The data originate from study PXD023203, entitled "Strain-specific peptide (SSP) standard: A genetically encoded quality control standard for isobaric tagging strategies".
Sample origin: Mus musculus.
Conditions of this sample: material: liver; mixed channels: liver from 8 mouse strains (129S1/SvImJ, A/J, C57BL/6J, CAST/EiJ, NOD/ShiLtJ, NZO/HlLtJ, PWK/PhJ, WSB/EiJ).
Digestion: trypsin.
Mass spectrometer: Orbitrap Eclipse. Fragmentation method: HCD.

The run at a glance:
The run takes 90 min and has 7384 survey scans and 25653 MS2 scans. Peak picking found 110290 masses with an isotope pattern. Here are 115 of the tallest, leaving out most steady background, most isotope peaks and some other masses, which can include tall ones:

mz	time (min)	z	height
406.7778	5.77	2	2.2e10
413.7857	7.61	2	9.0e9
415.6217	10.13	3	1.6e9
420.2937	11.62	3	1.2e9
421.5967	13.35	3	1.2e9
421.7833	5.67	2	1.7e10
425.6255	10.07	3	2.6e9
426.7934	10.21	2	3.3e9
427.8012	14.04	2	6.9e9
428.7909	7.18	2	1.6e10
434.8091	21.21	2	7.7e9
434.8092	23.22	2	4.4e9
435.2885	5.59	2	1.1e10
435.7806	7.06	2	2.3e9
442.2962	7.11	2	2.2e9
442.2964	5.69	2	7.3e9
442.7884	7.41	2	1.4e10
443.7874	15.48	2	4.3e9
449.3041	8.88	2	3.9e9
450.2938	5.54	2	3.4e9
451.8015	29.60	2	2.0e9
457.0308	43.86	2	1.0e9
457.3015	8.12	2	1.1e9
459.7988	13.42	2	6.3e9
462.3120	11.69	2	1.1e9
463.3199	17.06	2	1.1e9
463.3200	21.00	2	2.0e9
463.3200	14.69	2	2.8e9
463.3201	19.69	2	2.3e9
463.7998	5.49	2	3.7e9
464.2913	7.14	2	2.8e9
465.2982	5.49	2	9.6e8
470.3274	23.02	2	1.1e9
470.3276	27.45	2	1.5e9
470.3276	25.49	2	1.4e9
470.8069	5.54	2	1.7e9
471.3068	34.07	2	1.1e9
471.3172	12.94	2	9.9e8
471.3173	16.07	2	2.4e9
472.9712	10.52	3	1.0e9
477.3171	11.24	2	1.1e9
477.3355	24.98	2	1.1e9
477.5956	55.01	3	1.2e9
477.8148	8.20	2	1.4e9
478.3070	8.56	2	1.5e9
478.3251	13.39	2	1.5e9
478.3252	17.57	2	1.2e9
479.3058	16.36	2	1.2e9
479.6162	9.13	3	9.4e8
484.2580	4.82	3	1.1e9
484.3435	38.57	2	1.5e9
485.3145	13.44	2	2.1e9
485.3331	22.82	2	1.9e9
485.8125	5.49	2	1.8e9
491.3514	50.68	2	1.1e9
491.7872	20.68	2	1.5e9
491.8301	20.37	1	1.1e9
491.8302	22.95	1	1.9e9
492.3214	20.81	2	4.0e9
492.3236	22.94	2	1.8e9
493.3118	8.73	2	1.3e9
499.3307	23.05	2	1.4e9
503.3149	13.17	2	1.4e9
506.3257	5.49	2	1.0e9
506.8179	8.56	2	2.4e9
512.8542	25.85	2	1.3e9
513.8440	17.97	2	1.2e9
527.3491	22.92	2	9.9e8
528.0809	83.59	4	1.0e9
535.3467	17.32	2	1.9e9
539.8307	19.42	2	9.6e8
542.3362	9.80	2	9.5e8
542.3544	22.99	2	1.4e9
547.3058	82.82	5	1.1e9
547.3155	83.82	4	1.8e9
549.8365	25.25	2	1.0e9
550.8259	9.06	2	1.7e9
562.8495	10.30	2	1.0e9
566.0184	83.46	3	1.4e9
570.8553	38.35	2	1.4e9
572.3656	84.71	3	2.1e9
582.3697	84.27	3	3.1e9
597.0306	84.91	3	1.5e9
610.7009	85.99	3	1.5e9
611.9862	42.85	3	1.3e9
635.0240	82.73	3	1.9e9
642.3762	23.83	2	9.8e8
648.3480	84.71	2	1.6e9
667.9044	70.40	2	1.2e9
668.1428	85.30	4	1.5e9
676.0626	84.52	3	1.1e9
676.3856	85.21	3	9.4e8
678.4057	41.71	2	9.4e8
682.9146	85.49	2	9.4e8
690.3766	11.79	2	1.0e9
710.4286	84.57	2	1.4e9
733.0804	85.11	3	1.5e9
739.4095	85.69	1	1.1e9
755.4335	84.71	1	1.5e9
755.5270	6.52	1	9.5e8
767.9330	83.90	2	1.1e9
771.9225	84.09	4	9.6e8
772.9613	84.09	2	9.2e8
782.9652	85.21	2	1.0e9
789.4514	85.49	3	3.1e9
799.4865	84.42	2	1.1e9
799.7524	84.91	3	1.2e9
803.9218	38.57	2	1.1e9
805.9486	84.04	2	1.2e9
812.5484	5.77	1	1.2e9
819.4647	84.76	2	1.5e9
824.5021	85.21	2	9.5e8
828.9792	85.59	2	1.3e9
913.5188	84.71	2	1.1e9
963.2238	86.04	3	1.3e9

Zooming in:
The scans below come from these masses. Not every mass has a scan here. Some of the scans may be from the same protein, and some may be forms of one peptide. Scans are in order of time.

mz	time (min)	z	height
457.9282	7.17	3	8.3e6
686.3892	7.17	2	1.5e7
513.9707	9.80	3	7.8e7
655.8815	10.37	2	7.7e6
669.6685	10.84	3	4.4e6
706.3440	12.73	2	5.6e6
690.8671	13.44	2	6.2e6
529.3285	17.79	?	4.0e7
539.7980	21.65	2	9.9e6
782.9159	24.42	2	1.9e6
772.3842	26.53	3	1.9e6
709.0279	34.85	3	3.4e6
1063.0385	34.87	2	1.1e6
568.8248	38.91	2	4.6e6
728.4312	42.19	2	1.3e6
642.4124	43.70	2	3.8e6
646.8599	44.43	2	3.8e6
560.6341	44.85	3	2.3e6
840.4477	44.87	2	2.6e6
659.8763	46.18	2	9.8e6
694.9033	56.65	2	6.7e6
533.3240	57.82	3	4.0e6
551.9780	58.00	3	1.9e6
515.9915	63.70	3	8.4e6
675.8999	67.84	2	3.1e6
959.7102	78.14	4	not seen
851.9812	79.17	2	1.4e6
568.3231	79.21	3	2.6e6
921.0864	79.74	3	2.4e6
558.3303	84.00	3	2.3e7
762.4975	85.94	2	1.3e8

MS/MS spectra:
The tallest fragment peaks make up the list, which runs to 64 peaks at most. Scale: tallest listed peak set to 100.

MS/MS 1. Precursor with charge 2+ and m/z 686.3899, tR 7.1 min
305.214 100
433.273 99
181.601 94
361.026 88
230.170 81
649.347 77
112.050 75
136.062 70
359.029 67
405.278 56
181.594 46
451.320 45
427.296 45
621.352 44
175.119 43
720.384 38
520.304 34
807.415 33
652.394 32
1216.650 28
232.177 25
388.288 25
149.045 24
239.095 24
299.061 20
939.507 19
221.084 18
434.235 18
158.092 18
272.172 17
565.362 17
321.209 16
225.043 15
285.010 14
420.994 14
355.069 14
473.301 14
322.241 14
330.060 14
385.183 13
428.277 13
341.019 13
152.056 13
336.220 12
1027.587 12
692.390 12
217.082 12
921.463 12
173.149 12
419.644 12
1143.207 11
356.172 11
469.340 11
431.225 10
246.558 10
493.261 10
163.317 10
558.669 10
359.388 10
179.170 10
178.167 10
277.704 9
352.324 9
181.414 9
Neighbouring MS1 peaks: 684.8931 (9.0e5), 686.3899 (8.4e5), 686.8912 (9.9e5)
Leading candidate: [TMTpro]-QSEASNK[TMTpro] [99%]
What each peak is:
whole tag	305.214
b1+	433.273
b3+	649.347
a1+	405.278
y1+	451.320
a3+	621.352
b4+	720.384
b2+	520.304
b5+	807.415
y3+	652.394
y6+	939.507
y2+	565.362
a4+	692.390
b6+	921.463

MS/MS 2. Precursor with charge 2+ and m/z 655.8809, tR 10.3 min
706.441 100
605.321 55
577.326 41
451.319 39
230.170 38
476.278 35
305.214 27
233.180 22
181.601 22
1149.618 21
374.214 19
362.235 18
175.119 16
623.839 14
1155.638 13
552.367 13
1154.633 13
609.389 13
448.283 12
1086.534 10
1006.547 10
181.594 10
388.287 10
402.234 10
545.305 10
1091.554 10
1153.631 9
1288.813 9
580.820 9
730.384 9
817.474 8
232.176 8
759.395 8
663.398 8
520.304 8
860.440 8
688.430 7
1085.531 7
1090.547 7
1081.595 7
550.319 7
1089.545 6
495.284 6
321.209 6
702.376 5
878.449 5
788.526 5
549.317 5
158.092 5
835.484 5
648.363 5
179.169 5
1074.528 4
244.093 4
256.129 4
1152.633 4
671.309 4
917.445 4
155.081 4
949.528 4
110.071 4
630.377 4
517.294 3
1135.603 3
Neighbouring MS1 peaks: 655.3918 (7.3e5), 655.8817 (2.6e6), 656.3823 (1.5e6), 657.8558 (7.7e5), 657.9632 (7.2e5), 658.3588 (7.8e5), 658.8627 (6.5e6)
Leading candidate: [TMTpro]-GNEPGTK[TMTpro] [99%]
What each peak is:
y4+	706.441
b3+	605.321
a3+	577.326
y1+	451.319
b2+	476.278
whole tag	305.214
b1+	362.235
y2+	552.367
y3+	609.389
a2+	448.283
y5-H2O+	817.474
b5+	759.395
b6+	860.440
y4-H2O+	688.430
b4+	702.376
y5+	835.484
internal NE	244.093
internal PGT	256.129
internal PG	155.081
y6+	949.528

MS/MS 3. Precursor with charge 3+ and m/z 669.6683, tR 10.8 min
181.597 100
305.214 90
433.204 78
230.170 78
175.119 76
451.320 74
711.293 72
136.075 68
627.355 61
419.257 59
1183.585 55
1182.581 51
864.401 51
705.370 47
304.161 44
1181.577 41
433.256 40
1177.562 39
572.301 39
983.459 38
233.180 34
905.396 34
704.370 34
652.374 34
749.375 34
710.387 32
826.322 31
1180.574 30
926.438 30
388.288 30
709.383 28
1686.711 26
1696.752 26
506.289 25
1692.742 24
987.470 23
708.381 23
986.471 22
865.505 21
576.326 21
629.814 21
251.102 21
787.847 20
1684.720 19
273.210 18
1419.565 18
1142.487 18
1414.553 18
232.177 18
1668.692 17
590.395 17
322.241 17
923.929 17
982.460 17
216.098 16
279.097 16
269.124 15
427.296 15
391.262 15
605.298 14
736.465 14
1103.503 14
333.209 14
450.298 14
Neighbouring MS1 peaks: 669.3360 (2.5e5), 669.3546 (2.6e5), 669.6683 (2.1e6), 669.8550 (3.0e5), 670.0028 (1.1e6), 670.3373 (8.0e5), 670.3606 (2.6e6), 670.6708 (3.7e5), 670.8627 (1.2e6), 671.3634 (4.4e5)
Leading candidate: [TMTpro]-NSQDDYDEERK[TMTpro] [99%]
What each peak is:
whole tag	305.214
y1+	451.320
Imm-Y	136.075
b1+	419.257
b5+	864.401
y4++	433.256
y6++	572.301
b4+	749.375
b2+	506.289
y4+	865.505
y7++	629.814
b7+	1142.487
y2-NH3+	590.395
a1+	391.262
y3+	736.465

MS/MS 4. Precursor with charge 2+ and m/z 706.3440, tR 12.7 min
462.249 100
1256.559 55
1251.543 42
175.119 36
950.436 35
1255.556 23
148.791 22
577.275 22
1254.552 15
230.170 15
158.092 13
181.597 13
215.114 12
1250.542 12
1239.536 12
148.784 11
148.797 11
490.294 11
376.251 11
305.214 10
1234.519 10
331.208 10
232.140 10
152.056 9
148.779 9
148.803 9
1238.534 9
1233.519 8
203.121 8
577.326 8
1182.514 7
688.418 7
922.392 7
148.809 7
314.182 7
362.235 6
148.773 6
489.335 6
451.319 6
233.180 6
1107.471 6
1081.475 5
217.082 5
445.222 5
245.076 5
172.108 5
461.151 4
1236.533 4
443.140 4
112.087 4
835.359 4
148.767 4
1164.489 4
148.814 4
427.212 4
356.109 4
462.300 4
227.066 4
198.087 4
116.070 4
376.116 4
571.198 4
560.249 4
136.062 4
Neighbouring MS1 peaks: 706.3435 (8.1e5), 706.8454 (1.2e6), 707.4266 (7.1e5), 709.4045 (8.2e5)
Leading candidate: [TMTpro]-GQSEEDMVGR [99%]
What each peak is:
y4+	462.249
y1+	175.119
b6+	950.436
y5+	577.275
y1-NH3+	158.092
y2-NH3+	215.114
b2+	490.294
whole tag	305.214
y3+	331.208
y2+	232.140
b3+	577.326
y8+	922.392
y3-NH3+	314.182
b1+	362.235
b7+	1081.475
internal SE	217.082
y4-NH3+	445.222
internal ED	245.076
internal SEED	461.151
Imm-R-NH3	112.087
y7+	835.359
a2+	462.300
internal ED-H2O	227.066
internal EDM	376.116
y5-NH3+	560.249

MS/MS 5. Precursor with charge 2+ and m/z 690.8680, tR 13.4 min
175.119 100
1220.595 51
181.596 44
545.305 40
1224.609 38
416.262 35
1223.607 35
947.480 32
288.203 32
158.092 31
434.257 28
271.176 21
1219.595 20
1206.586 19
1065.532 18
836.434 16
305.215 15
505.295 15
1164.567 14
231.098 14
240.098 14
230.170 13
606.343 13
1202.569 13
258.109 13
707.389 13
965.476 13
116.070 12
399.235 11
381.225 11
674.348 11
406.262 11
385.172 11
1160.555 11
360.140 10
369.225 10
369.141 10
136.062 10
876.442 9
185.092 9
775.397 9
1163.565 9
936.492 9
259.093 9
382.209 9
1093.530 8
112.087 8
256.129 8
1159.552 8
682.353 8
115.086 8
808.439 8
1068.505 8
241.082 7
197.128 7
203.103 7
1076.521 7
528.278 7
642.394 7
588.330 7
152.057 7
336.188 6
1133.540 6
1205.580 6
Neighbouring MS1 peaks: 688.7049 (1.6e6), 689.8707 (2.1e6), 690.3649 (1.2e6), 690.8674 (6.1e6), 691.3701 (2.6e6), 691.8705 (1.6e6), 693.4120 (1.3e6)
Leading candidate: [TMTpro]-EATEEQTLR [50%] or [TMTpro]-EATEETQLR [5%] or other [45%]
The order of two neighbouring residues is in doubt.
What each peak is, assuming the first:
y1+	175.119
y8+	947.480
y2+	288.203
y1-NH3+	158.092
b1+	434.257
y2-NH3+	271.176
a7+	1065.532
whole tag	305.215
b2+	505.295
b3+	606.343
a1+	406.262
internal TEE	360.140
y7+	876.442
y6+	775.397
b7+	1093.530
Imm-R-NH3	112.087
prec-NH3++	682.353
b3-H2O+	588.330

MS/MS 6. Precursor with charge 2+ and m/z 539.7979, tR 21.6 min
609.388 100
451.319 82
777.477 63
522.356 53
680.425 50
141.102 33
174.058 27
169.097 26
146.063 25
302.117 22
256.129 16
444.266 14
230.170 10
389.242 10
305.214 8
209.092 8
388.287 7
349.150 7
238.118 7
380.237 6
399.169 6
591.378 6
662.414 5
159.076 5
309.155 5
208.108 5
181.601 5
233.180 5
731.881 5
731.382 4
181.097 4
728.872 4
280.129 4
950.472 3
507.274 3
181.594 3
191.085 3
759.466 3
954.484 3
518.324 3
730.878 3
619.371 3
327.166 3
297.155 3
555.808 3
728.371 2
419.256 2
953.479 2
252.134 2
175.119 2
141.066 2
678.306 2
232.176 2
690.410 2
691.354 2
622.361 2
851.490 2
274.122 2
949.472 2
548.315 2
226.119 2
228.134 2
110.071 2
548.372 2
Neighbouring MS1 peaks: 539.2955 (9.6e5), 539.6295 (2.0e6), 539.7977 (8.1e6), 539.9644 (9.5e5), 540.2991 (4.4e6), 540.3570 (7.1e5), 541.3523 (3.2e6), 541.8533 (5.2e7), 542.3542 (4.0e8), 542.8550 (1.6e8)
Leading candidate: [Acetyl]-MQPASAK[TMTpro] [99%]
What each peak is:
y3+	609.388
y1+	451.319
y5+	777.477
y2+	522.356
y4+	680.425
internal PA-CO	141.102
b1+	174.058
internal PA	169.097
a1+	146.063
b2+	302.117
internal PAS	256.129
y6-H2O++	444.266
y5++	389.242
whole tag	305.214
internal PAS-H2O	238.118
y5-H2O++	380.237
b3+	399.169
y3-H2O+	591.378
y4-H2O+	662.414
internal AS	159.076
y5-H2O+	759.466
internal PASA	327.166
internal QPA	297.155
internal AS-H2O	141.066
a2+	274.122
internal QP	226.119

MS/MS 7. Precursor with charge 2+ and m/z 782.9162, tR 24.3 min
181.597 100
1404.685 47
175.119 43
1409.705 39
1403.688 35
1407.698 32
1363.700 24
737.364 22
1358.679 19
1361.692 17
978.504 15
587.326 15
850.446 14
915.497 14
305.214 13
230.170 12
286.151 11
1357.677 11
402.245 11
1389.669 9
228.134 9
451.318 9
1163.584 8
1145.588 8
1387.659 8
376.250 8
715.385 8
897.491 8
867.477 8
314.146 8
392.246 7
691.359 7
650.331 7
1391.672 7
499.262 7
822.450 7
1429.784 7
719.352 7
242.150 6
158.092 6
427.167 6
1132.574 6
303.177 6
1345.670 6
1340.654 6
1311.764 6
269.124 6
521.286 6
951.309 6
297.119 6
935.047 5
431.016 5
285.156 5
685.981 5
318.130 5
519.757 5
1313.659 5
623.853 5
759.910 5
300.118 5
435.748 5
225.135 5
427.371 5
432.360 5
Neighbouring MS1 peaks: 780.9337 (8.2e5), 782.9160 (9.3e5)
Leading candidate: [TMTpro]-ST[Formyl]ESLQANVQR [55%] or [TMTpro]-S[Formyl]TESLQANVQR [35%]
Positional isomers that this scan does not fully resolve.
What each peak is, assuming the first:
y1+	175.119
b4+	737.364
b6+	978.504
y5+	587.326
b5+	850.446
y8+	915.497
whole tag	305.214
y2-NH3+	286.151
y3+	402.245
b8+	1163.584
y6+	715.385
y8-H2O+	897.491
internal QAN	314.146
b1+	392.246
b3+	650.331
y4-NH3+	499.262
a5+	822.450
b4-H2O+	719.352
y1-NH3+	158.092
y2+	303.177
b2+	521.286
internal ANV	285.156

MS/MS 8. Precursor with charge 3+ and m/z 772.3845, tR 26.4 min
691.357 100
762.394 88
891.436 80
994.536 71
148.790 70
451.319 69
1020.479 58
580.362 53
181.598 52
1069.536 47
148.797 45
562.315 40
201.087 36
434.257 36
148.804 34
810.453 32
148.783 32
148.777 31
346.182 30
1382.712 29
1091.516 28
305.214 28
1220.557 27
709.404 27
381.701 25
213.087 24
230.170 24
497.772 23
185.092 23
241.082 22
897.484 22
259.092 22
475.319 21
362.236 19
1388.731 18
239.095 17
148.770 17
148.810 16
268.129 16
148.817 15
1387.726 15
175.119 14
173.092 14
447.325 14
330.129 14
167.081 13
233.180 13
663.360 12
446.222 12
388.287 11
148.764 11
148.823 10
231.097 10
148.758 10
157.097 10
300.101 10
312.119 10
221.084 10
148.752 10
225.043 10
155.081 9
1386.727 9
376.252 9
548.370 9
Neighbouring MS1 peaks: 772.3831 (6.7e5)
Leading candidate: [TMTpro]-EQEAEEAETPSTEEK[TMTpro] [99%]
What each peak is:
b3+	691.357
b4+	762.394
b5+	891.436
y6+	994.536
y1+	451.319
b6+	1020.479
y2+	580.362
b2+	562.315
internal EA	201.087
b1+	434.257
y4+	810.453
b7+	1091.516
whole tag	305.214
b8+	1220.557
y3+	709.404
internal ET-H2O	213.087
y6++	497.772
internal PS	185.092
internal EE-H2O	241.082
y5+	897.484
internal EE	259.092
internal EA-CO	173.092
internal EAE	330.129
internal PS-H2O	167.081
a3+	663.360
internal ET	231.097
internal PS-CO	157.097
internal EAE-H2O	312.119

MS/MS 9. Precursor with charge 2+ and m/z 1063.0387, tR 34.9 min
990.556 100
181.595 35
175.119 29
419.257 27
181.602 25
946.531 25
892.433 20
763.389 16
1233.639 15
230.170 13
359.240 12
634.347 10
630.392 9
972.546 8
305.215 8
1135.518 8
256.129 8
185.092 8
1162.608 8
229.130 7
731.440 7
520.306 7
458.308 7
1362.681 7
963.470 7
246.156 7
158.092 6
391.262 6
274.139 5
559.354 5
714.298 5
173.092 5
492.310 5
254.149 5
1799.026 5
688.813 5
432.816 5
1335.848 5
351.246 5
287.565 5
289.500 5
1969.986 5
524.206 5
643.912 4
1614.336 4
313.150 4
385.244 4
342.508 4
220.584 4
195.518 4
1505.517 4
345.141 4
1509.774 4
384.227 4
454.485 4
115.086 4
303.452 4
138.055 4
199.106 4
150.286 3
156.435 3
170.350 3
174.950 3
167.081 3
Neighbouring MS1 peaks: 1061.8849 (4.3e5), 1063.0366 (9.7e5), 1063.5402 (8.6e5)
Leading candidate: [TMTpro]-NTNEEAGDGTTTATVLAR [99%]
What each peak is:
y10+	990.556
y1+	175.119
b1+	419.257
b5+	892.433
b4+	763.389
y13+	1233.639
y3+	359.240
b3+	634.347
y6+	630.392
y10-H2O+	972.546
whole tag	305.215
b8+	1135.518
internal TTA-H2O	256.129
y12+	1162.608
y2-NH3+	229.130
y7+	731.440
b2+	520.306
y4+	458.308
y14+	1362.681
b6+	963.470
y2+	246.156
y1-NH3+	158.092
a1+	391.262
internal TTA	274.139
y5+	559.354
internal TA	173.092
a2+	492.310
internal ATVL	385.244
internal TNE	345.141

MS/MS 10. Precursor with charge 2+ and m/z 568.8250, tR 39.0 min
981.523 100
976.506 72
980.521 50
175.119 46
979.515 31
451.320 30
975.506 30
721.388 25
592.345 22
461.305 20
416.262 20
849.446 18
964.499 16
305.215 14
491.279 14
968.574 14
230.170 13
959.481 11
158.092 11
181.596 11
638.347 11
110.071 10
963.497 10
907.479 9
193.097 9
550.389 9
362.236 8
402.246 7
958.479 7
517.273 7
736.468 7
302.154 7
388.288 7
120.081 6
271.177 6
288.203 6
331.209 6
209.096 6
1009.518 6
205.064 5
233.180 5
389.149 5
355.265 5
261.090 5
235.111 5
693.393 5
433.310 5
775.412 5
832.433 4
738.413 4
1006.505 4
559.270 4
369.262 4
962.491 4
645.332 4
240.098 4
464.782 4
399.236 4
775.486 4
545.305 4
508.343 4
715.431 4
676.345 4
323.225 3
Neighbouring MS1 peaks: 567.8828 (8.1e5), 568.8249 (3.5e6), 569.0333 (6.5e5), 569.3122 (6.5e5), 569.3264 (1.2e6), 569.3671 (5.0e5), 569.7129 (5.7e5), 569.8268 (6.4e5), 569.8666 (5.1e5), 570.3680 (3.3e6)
Leading candidate: [TMTpro]-GVMEQLR [99%]
What each peak is:
y1+	175.119
b4+	721.388
b3+	592.345
b2+	461.305
y3+	416.262
b5+	849.446
whole tag	305.215
y1-NH3+	158.092
b1+	362.236
y2-NH3+	271.177
y2+	288.203
internal MEQ	389.149
a4+	693.393
a2+	433.310
y6+	775.412
y3-NH3+	399.236
y4+	545.305
y5+	676.345

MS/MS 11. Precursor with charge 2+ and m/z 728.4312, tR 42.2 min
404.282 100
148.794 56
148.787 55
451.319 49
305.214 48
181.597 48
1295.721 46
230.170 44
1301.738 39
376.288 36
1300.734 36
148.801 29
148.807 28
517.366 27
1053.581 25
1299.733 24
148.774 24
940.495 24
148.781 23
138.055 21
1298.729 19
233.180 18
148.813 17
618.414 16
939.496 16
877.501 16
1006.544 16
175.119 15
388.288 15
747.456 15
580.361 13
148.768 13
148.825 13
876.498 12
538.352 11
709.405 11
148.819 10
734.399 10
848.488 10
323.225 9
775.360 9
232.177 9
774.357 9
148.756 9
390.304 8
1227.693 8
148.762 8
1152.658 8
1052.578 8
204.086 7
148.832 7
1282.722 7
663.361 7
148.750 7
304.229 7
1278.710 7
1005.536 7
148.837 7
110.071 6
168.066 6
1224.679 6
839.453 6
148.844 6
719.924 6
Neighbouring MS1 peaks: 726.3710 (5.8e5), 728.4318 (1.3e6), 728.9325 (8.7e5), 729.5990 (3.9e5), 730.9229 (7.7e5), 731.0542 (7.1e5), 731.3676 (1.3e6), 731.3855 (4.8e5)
Leading candidate: [TMTpro]-VITEEEK[TMTpro] [98%]
What each peak is:
b1+	404.282
y1+	451.319
whole tag	305.214
a1+	376.288
b2+	517.366
b3+	618.414
y5+	939.496
b4+	747.456
y2+	580.361
b5+	876.498
y3+	709.405
y6+	1052.578
b6+	1005.536
prec-NH3++	719.924

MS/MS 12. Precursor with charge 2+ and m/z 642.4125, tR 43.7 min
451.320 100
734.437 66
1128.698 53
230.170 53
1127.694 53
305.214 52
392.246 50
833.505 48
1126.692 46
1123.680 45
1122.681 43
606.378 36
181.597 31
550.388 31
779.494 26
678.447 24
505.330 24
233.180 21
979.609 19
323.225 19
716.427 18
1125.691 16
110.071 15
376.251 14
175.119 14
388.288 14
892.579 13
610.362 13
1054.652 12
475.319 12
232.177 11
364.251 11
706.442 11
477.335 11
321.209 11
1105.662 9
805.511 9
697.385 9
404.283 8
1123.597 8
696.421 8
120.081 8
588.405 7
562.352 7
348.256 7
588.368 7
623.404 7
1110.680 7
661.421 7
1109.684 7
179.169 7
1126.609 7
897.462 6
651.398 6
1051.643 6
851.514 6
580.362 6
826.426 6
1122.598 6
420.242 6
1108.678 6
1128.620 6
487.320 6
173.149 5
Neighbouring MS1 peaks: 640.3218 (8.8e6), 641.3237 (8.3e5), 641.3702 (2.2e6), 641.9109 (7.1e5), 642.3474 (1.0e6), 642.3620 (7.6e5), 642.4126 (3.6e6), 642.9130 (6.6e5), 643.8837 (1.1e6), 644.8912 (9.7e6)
Leading candidate: unassigned

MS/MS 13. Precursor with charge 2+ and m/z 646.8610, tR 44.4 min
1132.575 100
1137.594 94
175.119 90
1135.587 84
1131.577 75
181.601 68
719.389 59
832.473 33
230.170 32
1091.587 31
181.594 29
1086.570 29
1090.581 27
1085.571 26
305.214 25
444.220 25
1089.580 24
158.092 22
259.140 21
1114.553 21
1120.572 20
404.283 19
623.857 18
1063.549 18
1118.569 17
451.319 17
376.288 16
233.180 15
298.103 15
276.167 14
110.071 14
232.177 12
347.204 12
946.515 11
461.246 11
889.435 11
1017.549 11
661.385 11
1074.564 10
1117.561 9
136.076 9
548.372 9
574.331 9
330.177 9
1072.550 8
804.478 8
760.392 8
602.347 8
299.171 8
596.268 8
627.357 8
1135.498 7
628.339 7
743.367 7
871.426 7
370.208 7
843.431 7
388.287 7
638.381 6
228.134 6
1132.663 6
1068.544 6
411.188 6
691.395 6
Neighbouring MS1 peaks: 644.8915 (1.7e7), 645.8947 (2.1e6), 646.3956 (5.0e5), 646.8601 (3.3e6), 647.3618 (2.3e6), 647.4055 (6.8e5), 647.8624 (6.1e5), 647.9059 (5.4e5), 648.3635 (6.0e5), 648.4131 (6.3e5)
Leading candidate: [TMTpro]-VT[Formyl]DALNATR [90%]
What each peak is:
y1+	175.119
b4+	719.389
b5+	832.473
whole tag	305.214
y4-NH3+	444.220
y1-NH3+	158.092
y2-NH3+	259.140
b1+	404.283
a1+	376.288
y2+	276.167
y3+	347.204
b6+	946.515
y4+	461.246
y8+	889.435
b7+	1017.549
y5+	574.331
y3-NH3+	330.177
a5+	804.478
y7+	760.392
internal ALN	299.171
y6-H2O+	627.357
y6-NH3+	628.339
y7-NH3+	743.367
y8-H2O+	871.426
internal ALNA	370.208
a4+	691.395

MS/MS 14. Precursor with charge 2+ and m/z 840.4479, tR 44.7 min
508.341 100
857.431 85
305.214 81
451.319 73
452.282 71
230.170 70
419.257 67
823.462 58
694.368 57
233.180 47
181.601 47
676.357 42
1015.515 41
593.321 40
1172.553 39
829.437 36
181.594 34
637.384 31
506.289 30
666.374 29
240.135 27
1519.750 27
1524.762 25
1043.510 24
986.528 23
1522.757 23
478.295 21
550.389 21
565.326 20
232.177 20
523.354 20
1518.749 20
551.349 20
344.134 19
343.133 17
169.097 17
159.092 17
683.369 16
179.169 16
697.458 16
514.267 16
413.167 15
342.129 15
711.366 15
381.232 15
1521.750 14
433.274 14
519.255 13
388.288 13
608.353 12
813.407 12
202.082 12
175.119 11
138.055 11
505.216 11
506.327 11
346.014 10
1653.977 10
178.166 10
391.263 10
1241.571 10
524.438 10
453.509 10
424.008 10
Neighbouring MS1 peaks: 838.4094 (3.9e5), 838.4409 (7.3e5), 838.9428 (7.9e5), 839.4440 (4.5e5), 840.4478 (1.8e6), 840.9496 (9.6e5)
Leading candidate: [TMTpro]-NSSTYWEGK[TMTpro] [99%]
What each peak is:
y2+	508.341
b5+	857.431
whole tag	305.214
y1+	451.319
b1+	419.257
y4+	823.462
b4+	694.368
b4-H2O+	676.357
a6+	1015.515
b3+	593.321
b7+	1172.553
a5+	829.437
y3+	637.384
b2+	506.289
a4+	666.374
b6+	1043.510
y5+	986.528
a2+	478.295
a3+	565.326
Imm-W	159.092
a1+	391.263

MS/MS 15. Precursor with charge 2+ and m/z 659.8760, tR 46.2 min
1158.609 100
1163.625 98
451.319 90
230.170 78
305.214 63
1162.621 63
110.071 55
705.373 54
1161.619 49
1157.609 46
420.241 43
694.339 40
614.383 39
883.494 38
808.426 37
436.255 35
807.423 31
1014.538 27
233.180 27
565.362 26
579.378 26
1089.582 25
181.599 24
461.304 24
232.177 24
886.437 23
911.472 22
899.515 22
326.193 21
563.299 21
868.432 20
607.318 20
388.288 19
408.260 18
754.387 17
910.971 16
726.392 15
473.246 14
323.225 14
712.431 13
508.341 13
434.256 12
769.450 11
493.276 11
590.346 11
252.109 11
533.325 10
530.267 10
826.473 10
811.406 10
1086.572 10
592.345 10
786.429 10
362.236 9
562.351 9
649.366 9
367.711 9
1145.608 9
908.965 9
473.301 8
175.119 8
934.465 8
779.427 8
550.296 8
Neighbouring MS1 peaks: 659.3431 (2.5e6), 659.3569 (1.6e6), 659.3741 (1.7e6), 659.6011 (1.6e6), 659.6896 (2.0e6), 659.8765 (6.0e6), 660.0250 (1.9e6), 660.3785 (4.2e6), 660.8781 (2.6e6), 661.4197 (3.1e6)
Leading candidate: [TMTpro]-MGGGFGGK[TMTpro] [99%]
What each peak is:
y1+	451.319
whole tag	305.214
y7+	883.494
b1+	436.255
y3+	565.362
b7+	868.432
b4+	607.318
a1+	408.260
b5+	754.387
a5+	726.392
y4+	712.431
y2+	508.341
y5+	769.450
b2+	493.276
y6+	826.473
b6+	811.406
b3+	550.296

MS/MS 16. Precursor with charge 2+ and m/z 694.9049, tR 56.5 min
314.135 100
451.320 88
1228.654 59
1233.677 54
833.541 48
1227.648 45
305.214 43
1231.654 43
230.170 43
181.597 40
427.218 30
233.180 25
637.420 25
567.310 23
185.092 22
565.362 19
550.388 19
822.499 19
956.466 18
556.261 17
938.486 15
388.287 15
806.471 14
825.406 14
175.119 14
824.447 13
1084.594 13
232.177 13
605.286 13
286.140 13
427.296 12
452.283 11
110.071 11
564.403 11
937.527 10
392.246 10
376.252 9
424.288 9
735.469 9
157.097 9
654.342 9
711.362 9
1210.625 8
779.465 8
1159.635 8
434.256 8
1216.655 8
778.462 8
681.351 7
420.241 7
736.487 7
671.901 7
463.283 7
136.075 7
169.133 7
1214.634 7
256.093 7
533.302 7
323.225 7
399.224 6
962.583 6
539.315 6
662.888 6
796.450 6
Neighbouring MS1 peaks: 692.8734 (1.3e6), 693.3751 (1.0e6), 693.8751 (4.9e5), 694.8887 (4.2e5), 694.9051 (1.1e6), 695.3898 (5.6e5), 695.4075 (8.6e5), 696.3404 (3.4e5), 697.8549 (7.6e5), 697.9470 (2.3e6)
Leading candidate: [TMTpro]-FDSGLNK[TMTpro] [99%]
What each peak is:
y1+	451.320
whole tag	305.214
b2+	567.310
y2+	565.362
y5+	822.499
b6+	938.486
b5+	824.447
b1+	452.283
y6+	937.527
a1+	424.288
y4+	735.469
b3+	654.342
b4+	711.362
a2+	539.315
a5+	796.450

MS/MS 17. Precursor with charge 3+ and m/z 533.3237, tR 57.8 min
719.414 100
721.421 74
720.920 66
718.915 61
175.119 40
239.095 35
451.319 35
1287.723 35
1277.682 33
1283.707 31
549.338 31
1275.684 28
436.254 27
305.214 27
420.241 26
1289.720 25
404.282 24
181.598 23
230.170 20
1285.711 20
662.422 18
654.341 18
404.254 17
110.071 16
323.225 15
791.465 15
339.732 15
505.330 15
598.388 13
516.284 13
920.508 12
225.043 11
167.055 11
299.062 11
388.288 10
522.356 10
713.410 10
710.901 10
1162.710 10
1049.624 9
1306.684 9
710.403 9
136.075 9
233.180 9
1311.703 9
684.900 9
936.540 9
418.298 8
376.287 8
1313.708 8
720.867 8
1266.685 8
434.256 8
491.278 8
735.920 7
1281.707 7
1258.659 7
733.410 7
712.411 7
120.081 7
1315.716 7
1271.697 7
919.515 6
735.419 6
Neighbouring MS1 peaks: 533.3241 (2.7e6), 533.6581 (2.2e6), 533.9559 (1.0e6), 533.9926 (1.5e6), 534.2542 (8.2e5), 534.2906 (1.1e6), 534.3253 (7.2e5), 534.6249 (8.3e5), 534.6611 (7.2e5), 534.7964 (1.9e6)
Leading candidate: [TMTpro]-MIIEEAK[TMTpro]R [99%]
What each peak is:
y1+	175.119
b2+	549.338
b1+	436.254
whole tag	305.214
b3+	662.422
y4++	404.254
b4+	791.465
y3++	339.732
b5+	920.508
y7+	1162.710
y6+	1049.624
y5+	936.540
y5-NH3+	919.515

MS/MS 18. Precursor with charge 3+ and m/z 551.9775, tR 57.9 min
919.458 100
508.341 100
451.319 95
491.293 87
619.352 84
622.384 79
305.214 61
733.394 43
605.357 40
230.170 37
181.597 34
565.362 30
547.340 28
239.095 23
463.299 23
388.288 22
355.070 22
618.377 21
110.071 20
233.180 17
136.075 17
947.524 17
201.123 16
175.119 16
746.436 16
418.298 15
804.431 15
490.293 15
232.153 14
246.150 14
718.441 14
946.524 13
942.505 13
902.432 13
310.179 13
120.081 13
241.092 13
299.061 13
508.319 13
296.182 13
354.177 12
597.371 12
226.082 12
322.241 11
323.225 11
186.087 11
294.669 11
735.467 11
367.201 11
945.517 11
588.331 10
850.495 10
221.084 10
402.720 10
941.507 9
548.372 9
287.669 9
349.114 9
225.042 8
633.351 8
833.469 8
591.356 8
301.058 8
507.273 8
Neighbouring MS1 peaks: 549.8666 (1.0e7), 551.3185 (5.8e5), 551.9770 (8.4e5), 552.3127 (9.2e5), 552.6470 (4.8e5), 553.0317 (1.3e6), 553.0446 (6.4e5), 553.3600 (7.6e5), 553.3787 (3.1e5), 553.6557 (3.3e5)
Leading candidate: [TMTpro]-WQNADLNGK[TMTpro] [99%]
What each peak is:
b5+	919.458
y2+	508.341
y1+	451.319
b1+	491.293
b2+	619.352
y3+	622.384
whole tag	305.214
b3+	733.394
y3-NH3+	605.357
a1+	463.299
b4+	804.431
y4-NH3+	718.441
b5-NH3+	902.432
internal NA	186.087
y4+	735.467
y5+	850.495
y5-NH3+	833.469
a2+	591.356

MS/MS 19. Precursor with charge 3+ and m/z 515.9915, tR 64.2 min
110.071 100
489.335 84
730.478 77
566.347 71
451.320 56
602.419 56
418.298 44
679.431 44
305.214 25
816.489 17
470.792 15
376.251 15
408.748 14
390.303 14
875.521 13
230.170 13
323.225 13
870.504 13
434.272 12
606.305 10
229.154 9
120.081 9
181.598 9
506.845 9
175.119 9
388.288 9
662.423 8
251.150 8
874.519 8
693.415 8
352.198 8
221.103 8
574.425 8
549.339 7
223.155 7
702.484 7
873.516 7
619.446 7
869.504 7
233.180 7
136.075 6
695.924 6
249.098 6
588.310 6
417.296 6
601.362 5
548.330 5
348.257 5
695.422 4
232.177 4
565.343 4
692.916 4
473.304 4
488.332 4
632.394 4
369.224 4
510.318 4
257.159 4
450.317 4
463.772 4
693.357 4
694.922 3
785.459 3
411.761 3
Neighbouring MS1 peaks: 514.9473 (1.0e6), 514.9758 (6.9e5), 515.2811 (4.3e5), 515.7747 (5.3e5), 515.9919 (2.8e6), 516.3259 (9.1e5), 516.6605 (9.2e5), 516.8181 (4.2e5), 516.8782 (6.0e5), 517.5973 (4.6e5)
Leading candidate: [TMTpro]-IAIQHLDK[TMTpro] [99%]
What each peak is:
Imm-H	110.071
b2+	489.335
b4+	730.478
y2+	566.347
y1+	451.320
b3+	602.419
b1+	418.298
y3+	679.431
whole tag	305.214
y4+	816.489
y4++	408.748
a1+	390.303
b5++	434.272
internal HL	251.150
a3+	574.425
internal HL-CO	223.155
a4+	702.484
b7++	548.330
prec-NH3+++	510.318
y5-H2O++	463.772

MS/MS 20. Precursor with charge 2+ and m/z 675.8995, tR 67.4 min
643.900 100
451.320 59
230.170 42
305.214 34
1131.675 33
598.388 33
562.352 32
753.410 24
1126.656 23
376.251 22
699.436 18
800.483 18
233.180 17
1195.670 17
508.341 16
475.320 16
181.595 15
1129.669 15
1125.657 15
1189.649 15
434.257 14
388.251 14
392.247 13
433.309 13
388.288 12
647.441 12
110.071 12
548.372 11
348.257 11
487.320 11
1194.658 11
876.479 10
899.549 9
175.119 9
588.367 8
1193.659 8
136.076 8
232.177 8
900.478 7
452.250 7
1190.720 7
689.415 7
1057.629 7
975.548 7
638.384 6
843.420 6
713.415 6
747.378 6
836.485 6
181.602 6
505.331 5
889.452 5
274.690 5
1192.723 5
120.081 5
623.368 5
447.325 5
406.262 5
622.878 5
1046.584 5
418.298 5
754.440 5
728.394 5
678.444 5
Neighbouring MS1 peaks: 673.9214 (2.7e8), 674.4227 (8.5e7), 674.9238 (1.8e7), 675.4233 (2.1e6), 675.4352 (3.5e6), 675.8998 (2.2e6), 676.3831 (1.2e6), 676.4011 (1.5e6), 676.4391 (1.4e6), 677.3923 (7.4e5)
Leading candidate: no reliable match

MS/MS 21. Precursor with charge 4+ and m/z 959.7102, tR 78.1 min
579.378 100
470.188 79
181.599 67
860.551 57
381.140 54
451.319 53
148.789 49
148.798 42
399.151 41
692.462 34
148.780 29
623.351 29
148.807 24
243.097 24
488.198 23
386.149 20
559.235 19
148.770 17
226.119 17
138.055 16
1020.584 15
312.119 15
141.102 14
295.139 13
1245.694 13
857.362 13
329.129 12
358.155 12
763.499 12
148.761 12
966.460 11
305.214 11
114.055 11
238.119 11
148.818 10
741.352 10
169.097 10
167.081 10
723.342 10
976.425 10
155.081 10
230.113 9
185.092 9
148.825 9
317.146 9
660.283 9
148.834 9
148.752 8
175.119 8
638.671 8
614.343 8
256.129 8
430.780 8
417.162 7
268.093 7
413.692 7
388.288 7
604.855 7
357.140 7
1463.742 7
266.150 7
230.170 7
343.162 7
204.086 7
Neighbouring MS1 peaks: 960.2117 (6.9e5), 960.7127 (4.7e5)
Leading candidate: [Acetyl]-AESSAATQSPSVSSSSSGAEPSALGGGGGSPGAC[Carbamidomethyl]PALGAK[TMTpro] [90%]
What each peak is:
y3+	579.378
b5-H2O+	470.188
y6+	860.551
y1+	451.319
b4-H2O+	399.151
y4+	692.462
y10++	623.351
b2+	243.097
b5+	488.198
internal PGAC[Carbamidomethyl]	386.149
b6+	559.235
internal PGA	226.119
y7+	1020.584
b3-H2O+	312.119
internal PA-CO	141.102
y10+	1245.694
b9-H2O+	857.362
internal AC[Carbamidomethyl]P	329.129
y5+	763.499
whole tag	305.214
b1+	114.055
internal PSA-H2O	238.119
internal PA	169.097
internal SP-H2O	167.081
internal PG	155.081
internal TQ	230.113
internal SP	185.092
internal TQS	317.146
b7+	660.283
internal PSA	256.129
y6++	430.780
b4+	417.162

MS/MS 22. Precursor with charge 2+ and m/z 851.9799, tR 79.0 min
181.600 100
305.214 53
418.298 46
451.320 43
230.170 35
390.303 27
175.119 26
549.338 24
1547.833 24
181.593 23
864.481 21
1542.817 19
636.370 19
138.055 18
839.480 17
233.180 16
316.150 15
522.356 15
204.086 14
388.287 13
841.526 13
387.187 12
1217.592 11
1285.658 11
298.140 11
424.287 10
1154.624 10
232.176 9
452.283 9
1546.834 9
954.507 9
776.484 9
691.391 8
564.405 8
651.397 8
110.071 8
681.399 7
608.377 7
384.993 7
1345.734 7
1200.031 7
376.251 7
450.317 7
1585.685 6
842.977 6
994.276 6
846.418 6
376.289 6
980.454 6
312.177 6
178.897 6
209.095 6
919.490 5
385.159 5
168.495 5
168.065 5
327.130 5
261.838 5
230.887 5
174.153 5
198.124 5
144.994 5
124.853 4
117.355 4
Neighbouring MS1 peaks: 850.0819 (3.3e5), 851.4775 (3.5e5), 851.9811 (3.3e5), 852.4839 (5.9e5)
Leading candidate: [TMTpro]-IMSIDTSEAK[TMTpro] [99%]
What each peak is:
whole tag	305.214
b1+	418.298
y1+	451.320
a1+	390.303
b2+	549.338
b5+	864.481
b3+	636.370
y5+	839.480
internal SID	316.150
y2+	522.356
y9+	1285.658
internal SID-H2O	298.140
y8+	1154.624
y6+	954.507
y3+	651.397
a3+	608.377
prec-H2O++	842.977

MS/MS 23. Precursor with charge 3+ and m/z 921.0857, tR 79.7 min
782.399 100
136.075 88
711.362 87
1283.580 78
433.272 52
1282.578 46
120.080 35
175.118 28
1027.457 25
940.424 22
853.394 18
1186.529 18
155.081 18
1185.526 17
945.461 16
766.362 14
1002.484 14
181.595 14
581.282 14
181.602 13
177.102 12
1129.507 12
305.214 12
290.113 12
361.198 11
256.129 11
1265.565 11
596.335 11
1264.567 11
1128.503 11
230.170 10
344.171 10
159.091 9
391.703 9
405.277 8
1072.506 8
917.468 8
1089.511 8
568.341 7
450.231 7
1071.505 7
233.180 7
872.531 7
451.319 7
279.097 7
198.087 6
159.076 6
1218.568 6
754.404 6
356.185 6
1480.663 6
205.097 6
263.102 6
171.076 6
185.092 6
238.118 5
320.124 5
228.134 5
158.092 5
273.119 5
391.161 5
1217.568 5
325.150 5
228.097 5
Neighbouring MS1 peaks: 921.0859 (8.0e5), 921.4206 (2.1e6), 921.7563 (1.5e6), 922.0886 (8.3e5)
Leading candidate: [TMTpro]-QYDAYGSAGFDPGTSSSGQGYWR [99%]
What each peak is:
b4+	782.399
Imm-Y	136.075
b3+	711.362
b1+	433.272
y12+	1282.578
Imm-F	120.080
y1+	175.118
y9+	1027.457
y8+	940.424
y7+	853.394
y11+ isotope	1186.529
internal PG	155.081
y11+	1185.526
b5+	945.461
y6+	766.362
b6+	1002.484
y4+	581.282
internal GF-CO	177.102
y10+ isotope	1129.507
whole tag	305.214
y2+	361.198
internal PGT	256.129
y12-H2O+ isotope	1265.565
b2+	596.335
y12-H2O+	1264.567
y10+	1128.503
y2-NH3+	344.171
Imm-W	159.091
a1+	405.277
b7-H2O+ isotope	1072.506
a5+	917.468
b7+	1089.511
a2+	568.341
b7-H2O+	1071.505
internal YD	279.097
internal SA	159.076
b9+ isotope	1218.568
a4+	754.404
internal GF	205.097
internal FD	263.102
internal PGT-H2O	238.118
internal GFD	320.124
y1-NH3+	158.092
internal SGQ	273.119
internal AGFD	391.161
b9+	1217.568

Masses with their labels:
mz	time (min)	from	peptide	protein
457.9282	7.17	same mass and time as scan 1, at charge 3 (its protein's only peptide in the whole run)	[TMTpro]-QSEASNK[TMTpro]	Slc35d1 (rests on one peptide)
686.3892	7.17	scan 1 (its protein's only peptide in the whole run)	[TMTpro]-QSEASNK[TMTpro]	Slc35d1 (rests on one peptide)
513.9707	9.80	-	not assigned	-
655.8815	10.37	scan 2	[TMTpro]-GNEPGTK[TMTpro]	Dnaja3
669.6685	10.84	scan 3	[TMTpro]-NSQDDYDEERK[TMTpro]	Srp72
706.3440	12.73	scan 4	[TMTpro]-GQSEEDMVGR	Xdh
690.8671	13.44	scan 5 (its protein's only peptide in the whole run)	[TMTpro]-EATEEQTLR (uncertain)	Tbc1d30, if the peptide is right (rests on one peptide)
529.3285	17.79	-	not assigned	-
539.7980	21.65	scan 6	[Acetyl]-MQPASAK[TMTpro]	Ptges3
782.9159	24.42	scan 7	[TMTpro]-ST[Formyl]ESLQANVQR (site uncertain)	Rpl13
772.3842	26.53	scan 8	[TMTpro]-EQEAEEAETPSTEEK[TMTpro]	Dcps
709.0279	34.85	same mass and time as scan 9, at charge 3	[TMTpro]-NTNEEAGDGTTTATVLAR	Hspd1
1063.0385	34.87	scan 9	[TMTpro]-NTNEEAGDGTTTATVLAR	Hspd1
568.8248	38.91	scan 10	[TMTpro]-GVMEQLR	Xdh
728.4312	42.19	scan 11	[TMTpro]-VITEEEK[TMTpro]	Rpl13 (or a close relative)
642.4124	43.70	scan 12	not assigned	-
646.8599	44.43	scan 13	[TMTpro]-VT[Formyl]DALNATR	Hspd1
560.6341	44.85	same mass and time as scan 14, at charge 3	[TMTpro]-NSSTYWEGK[TMTpro]	Tars1
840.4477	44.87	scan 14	[TMTpro]-NSSTYWEGK[TMTpro]	Tars1
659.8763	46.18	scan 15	[TMTpro]-MGGGFGGK[TMTpro]	Xdh
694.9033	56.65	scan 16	[TMTpro]-FDSGLNK[TMTpro]	Atp1b3
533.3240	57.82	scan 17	[TMTpro]-MIIEEAK[TMTpro]R	Cct5
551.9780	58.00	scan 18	[TMTpro]-WQNADLNGK[TMTpro]	Ide
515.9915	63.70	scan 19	[TMTpro]-IAIQHLDK[TMTpro]	Cct5
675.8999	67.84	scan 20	not assigned	-
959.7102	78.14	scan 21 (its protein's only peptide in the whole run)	[Acetyl]-AESSAATQSPSVSSSSSGAEPSALGGGGGSPGAC[Carbamidomethyl]PALGAK[TMTpro]	Rtn3 (rests on one peptide)
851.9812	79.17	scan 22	[TMTpro]-IMSIDTSEAK[TMTpro]	Xdh
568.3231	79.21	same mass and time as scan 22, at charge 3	[TMTpro]-IMSIDTSEAK[TMTpro]	Xdh
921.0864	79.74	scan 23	[TMTpro]-QYDAYGSAGFDPGTSSSGQGYWR	Dnaja3
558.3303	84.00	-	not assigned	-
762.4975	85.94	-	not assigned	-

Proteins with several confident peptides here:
- Scans 2 and 23: 2 peptides of DnaJ homolog subfamily A member 3, mitochondrial (Dnaja3, Q99M87). These scans cover residues 153-175 and 243-249 of its 480 residues.
- Scans 4, 10, 15 and 22: 4 peptides of Xanthine dehydrogenase/oxidase (Xdh, Q00519). These scans cover residues 331-337, 569-578, 620-629 and 797-804 of its 1335 residues.
- Scans 7 and 11: 2 peptides of Large ribosomal subunit protein eL13 (Rpl13, P47963). These scans cover residues 106-116 and 168-174 of its 211 residues. 1 of the peptides could also come from a close relative.
- Scans 9 and 13: 2 peptides of 60 kDa heat shock protein, mitochondrial (Hspd1, P63038). These scans cover residues 104-121 and 421-429 of its 573 residues.
- Scans 17 and 19: 2 peptides of T-complex protein 1 subunit epsilon (Cct5, P80316). These scans cover residues 143-150 and 393-400 of its 541 residues.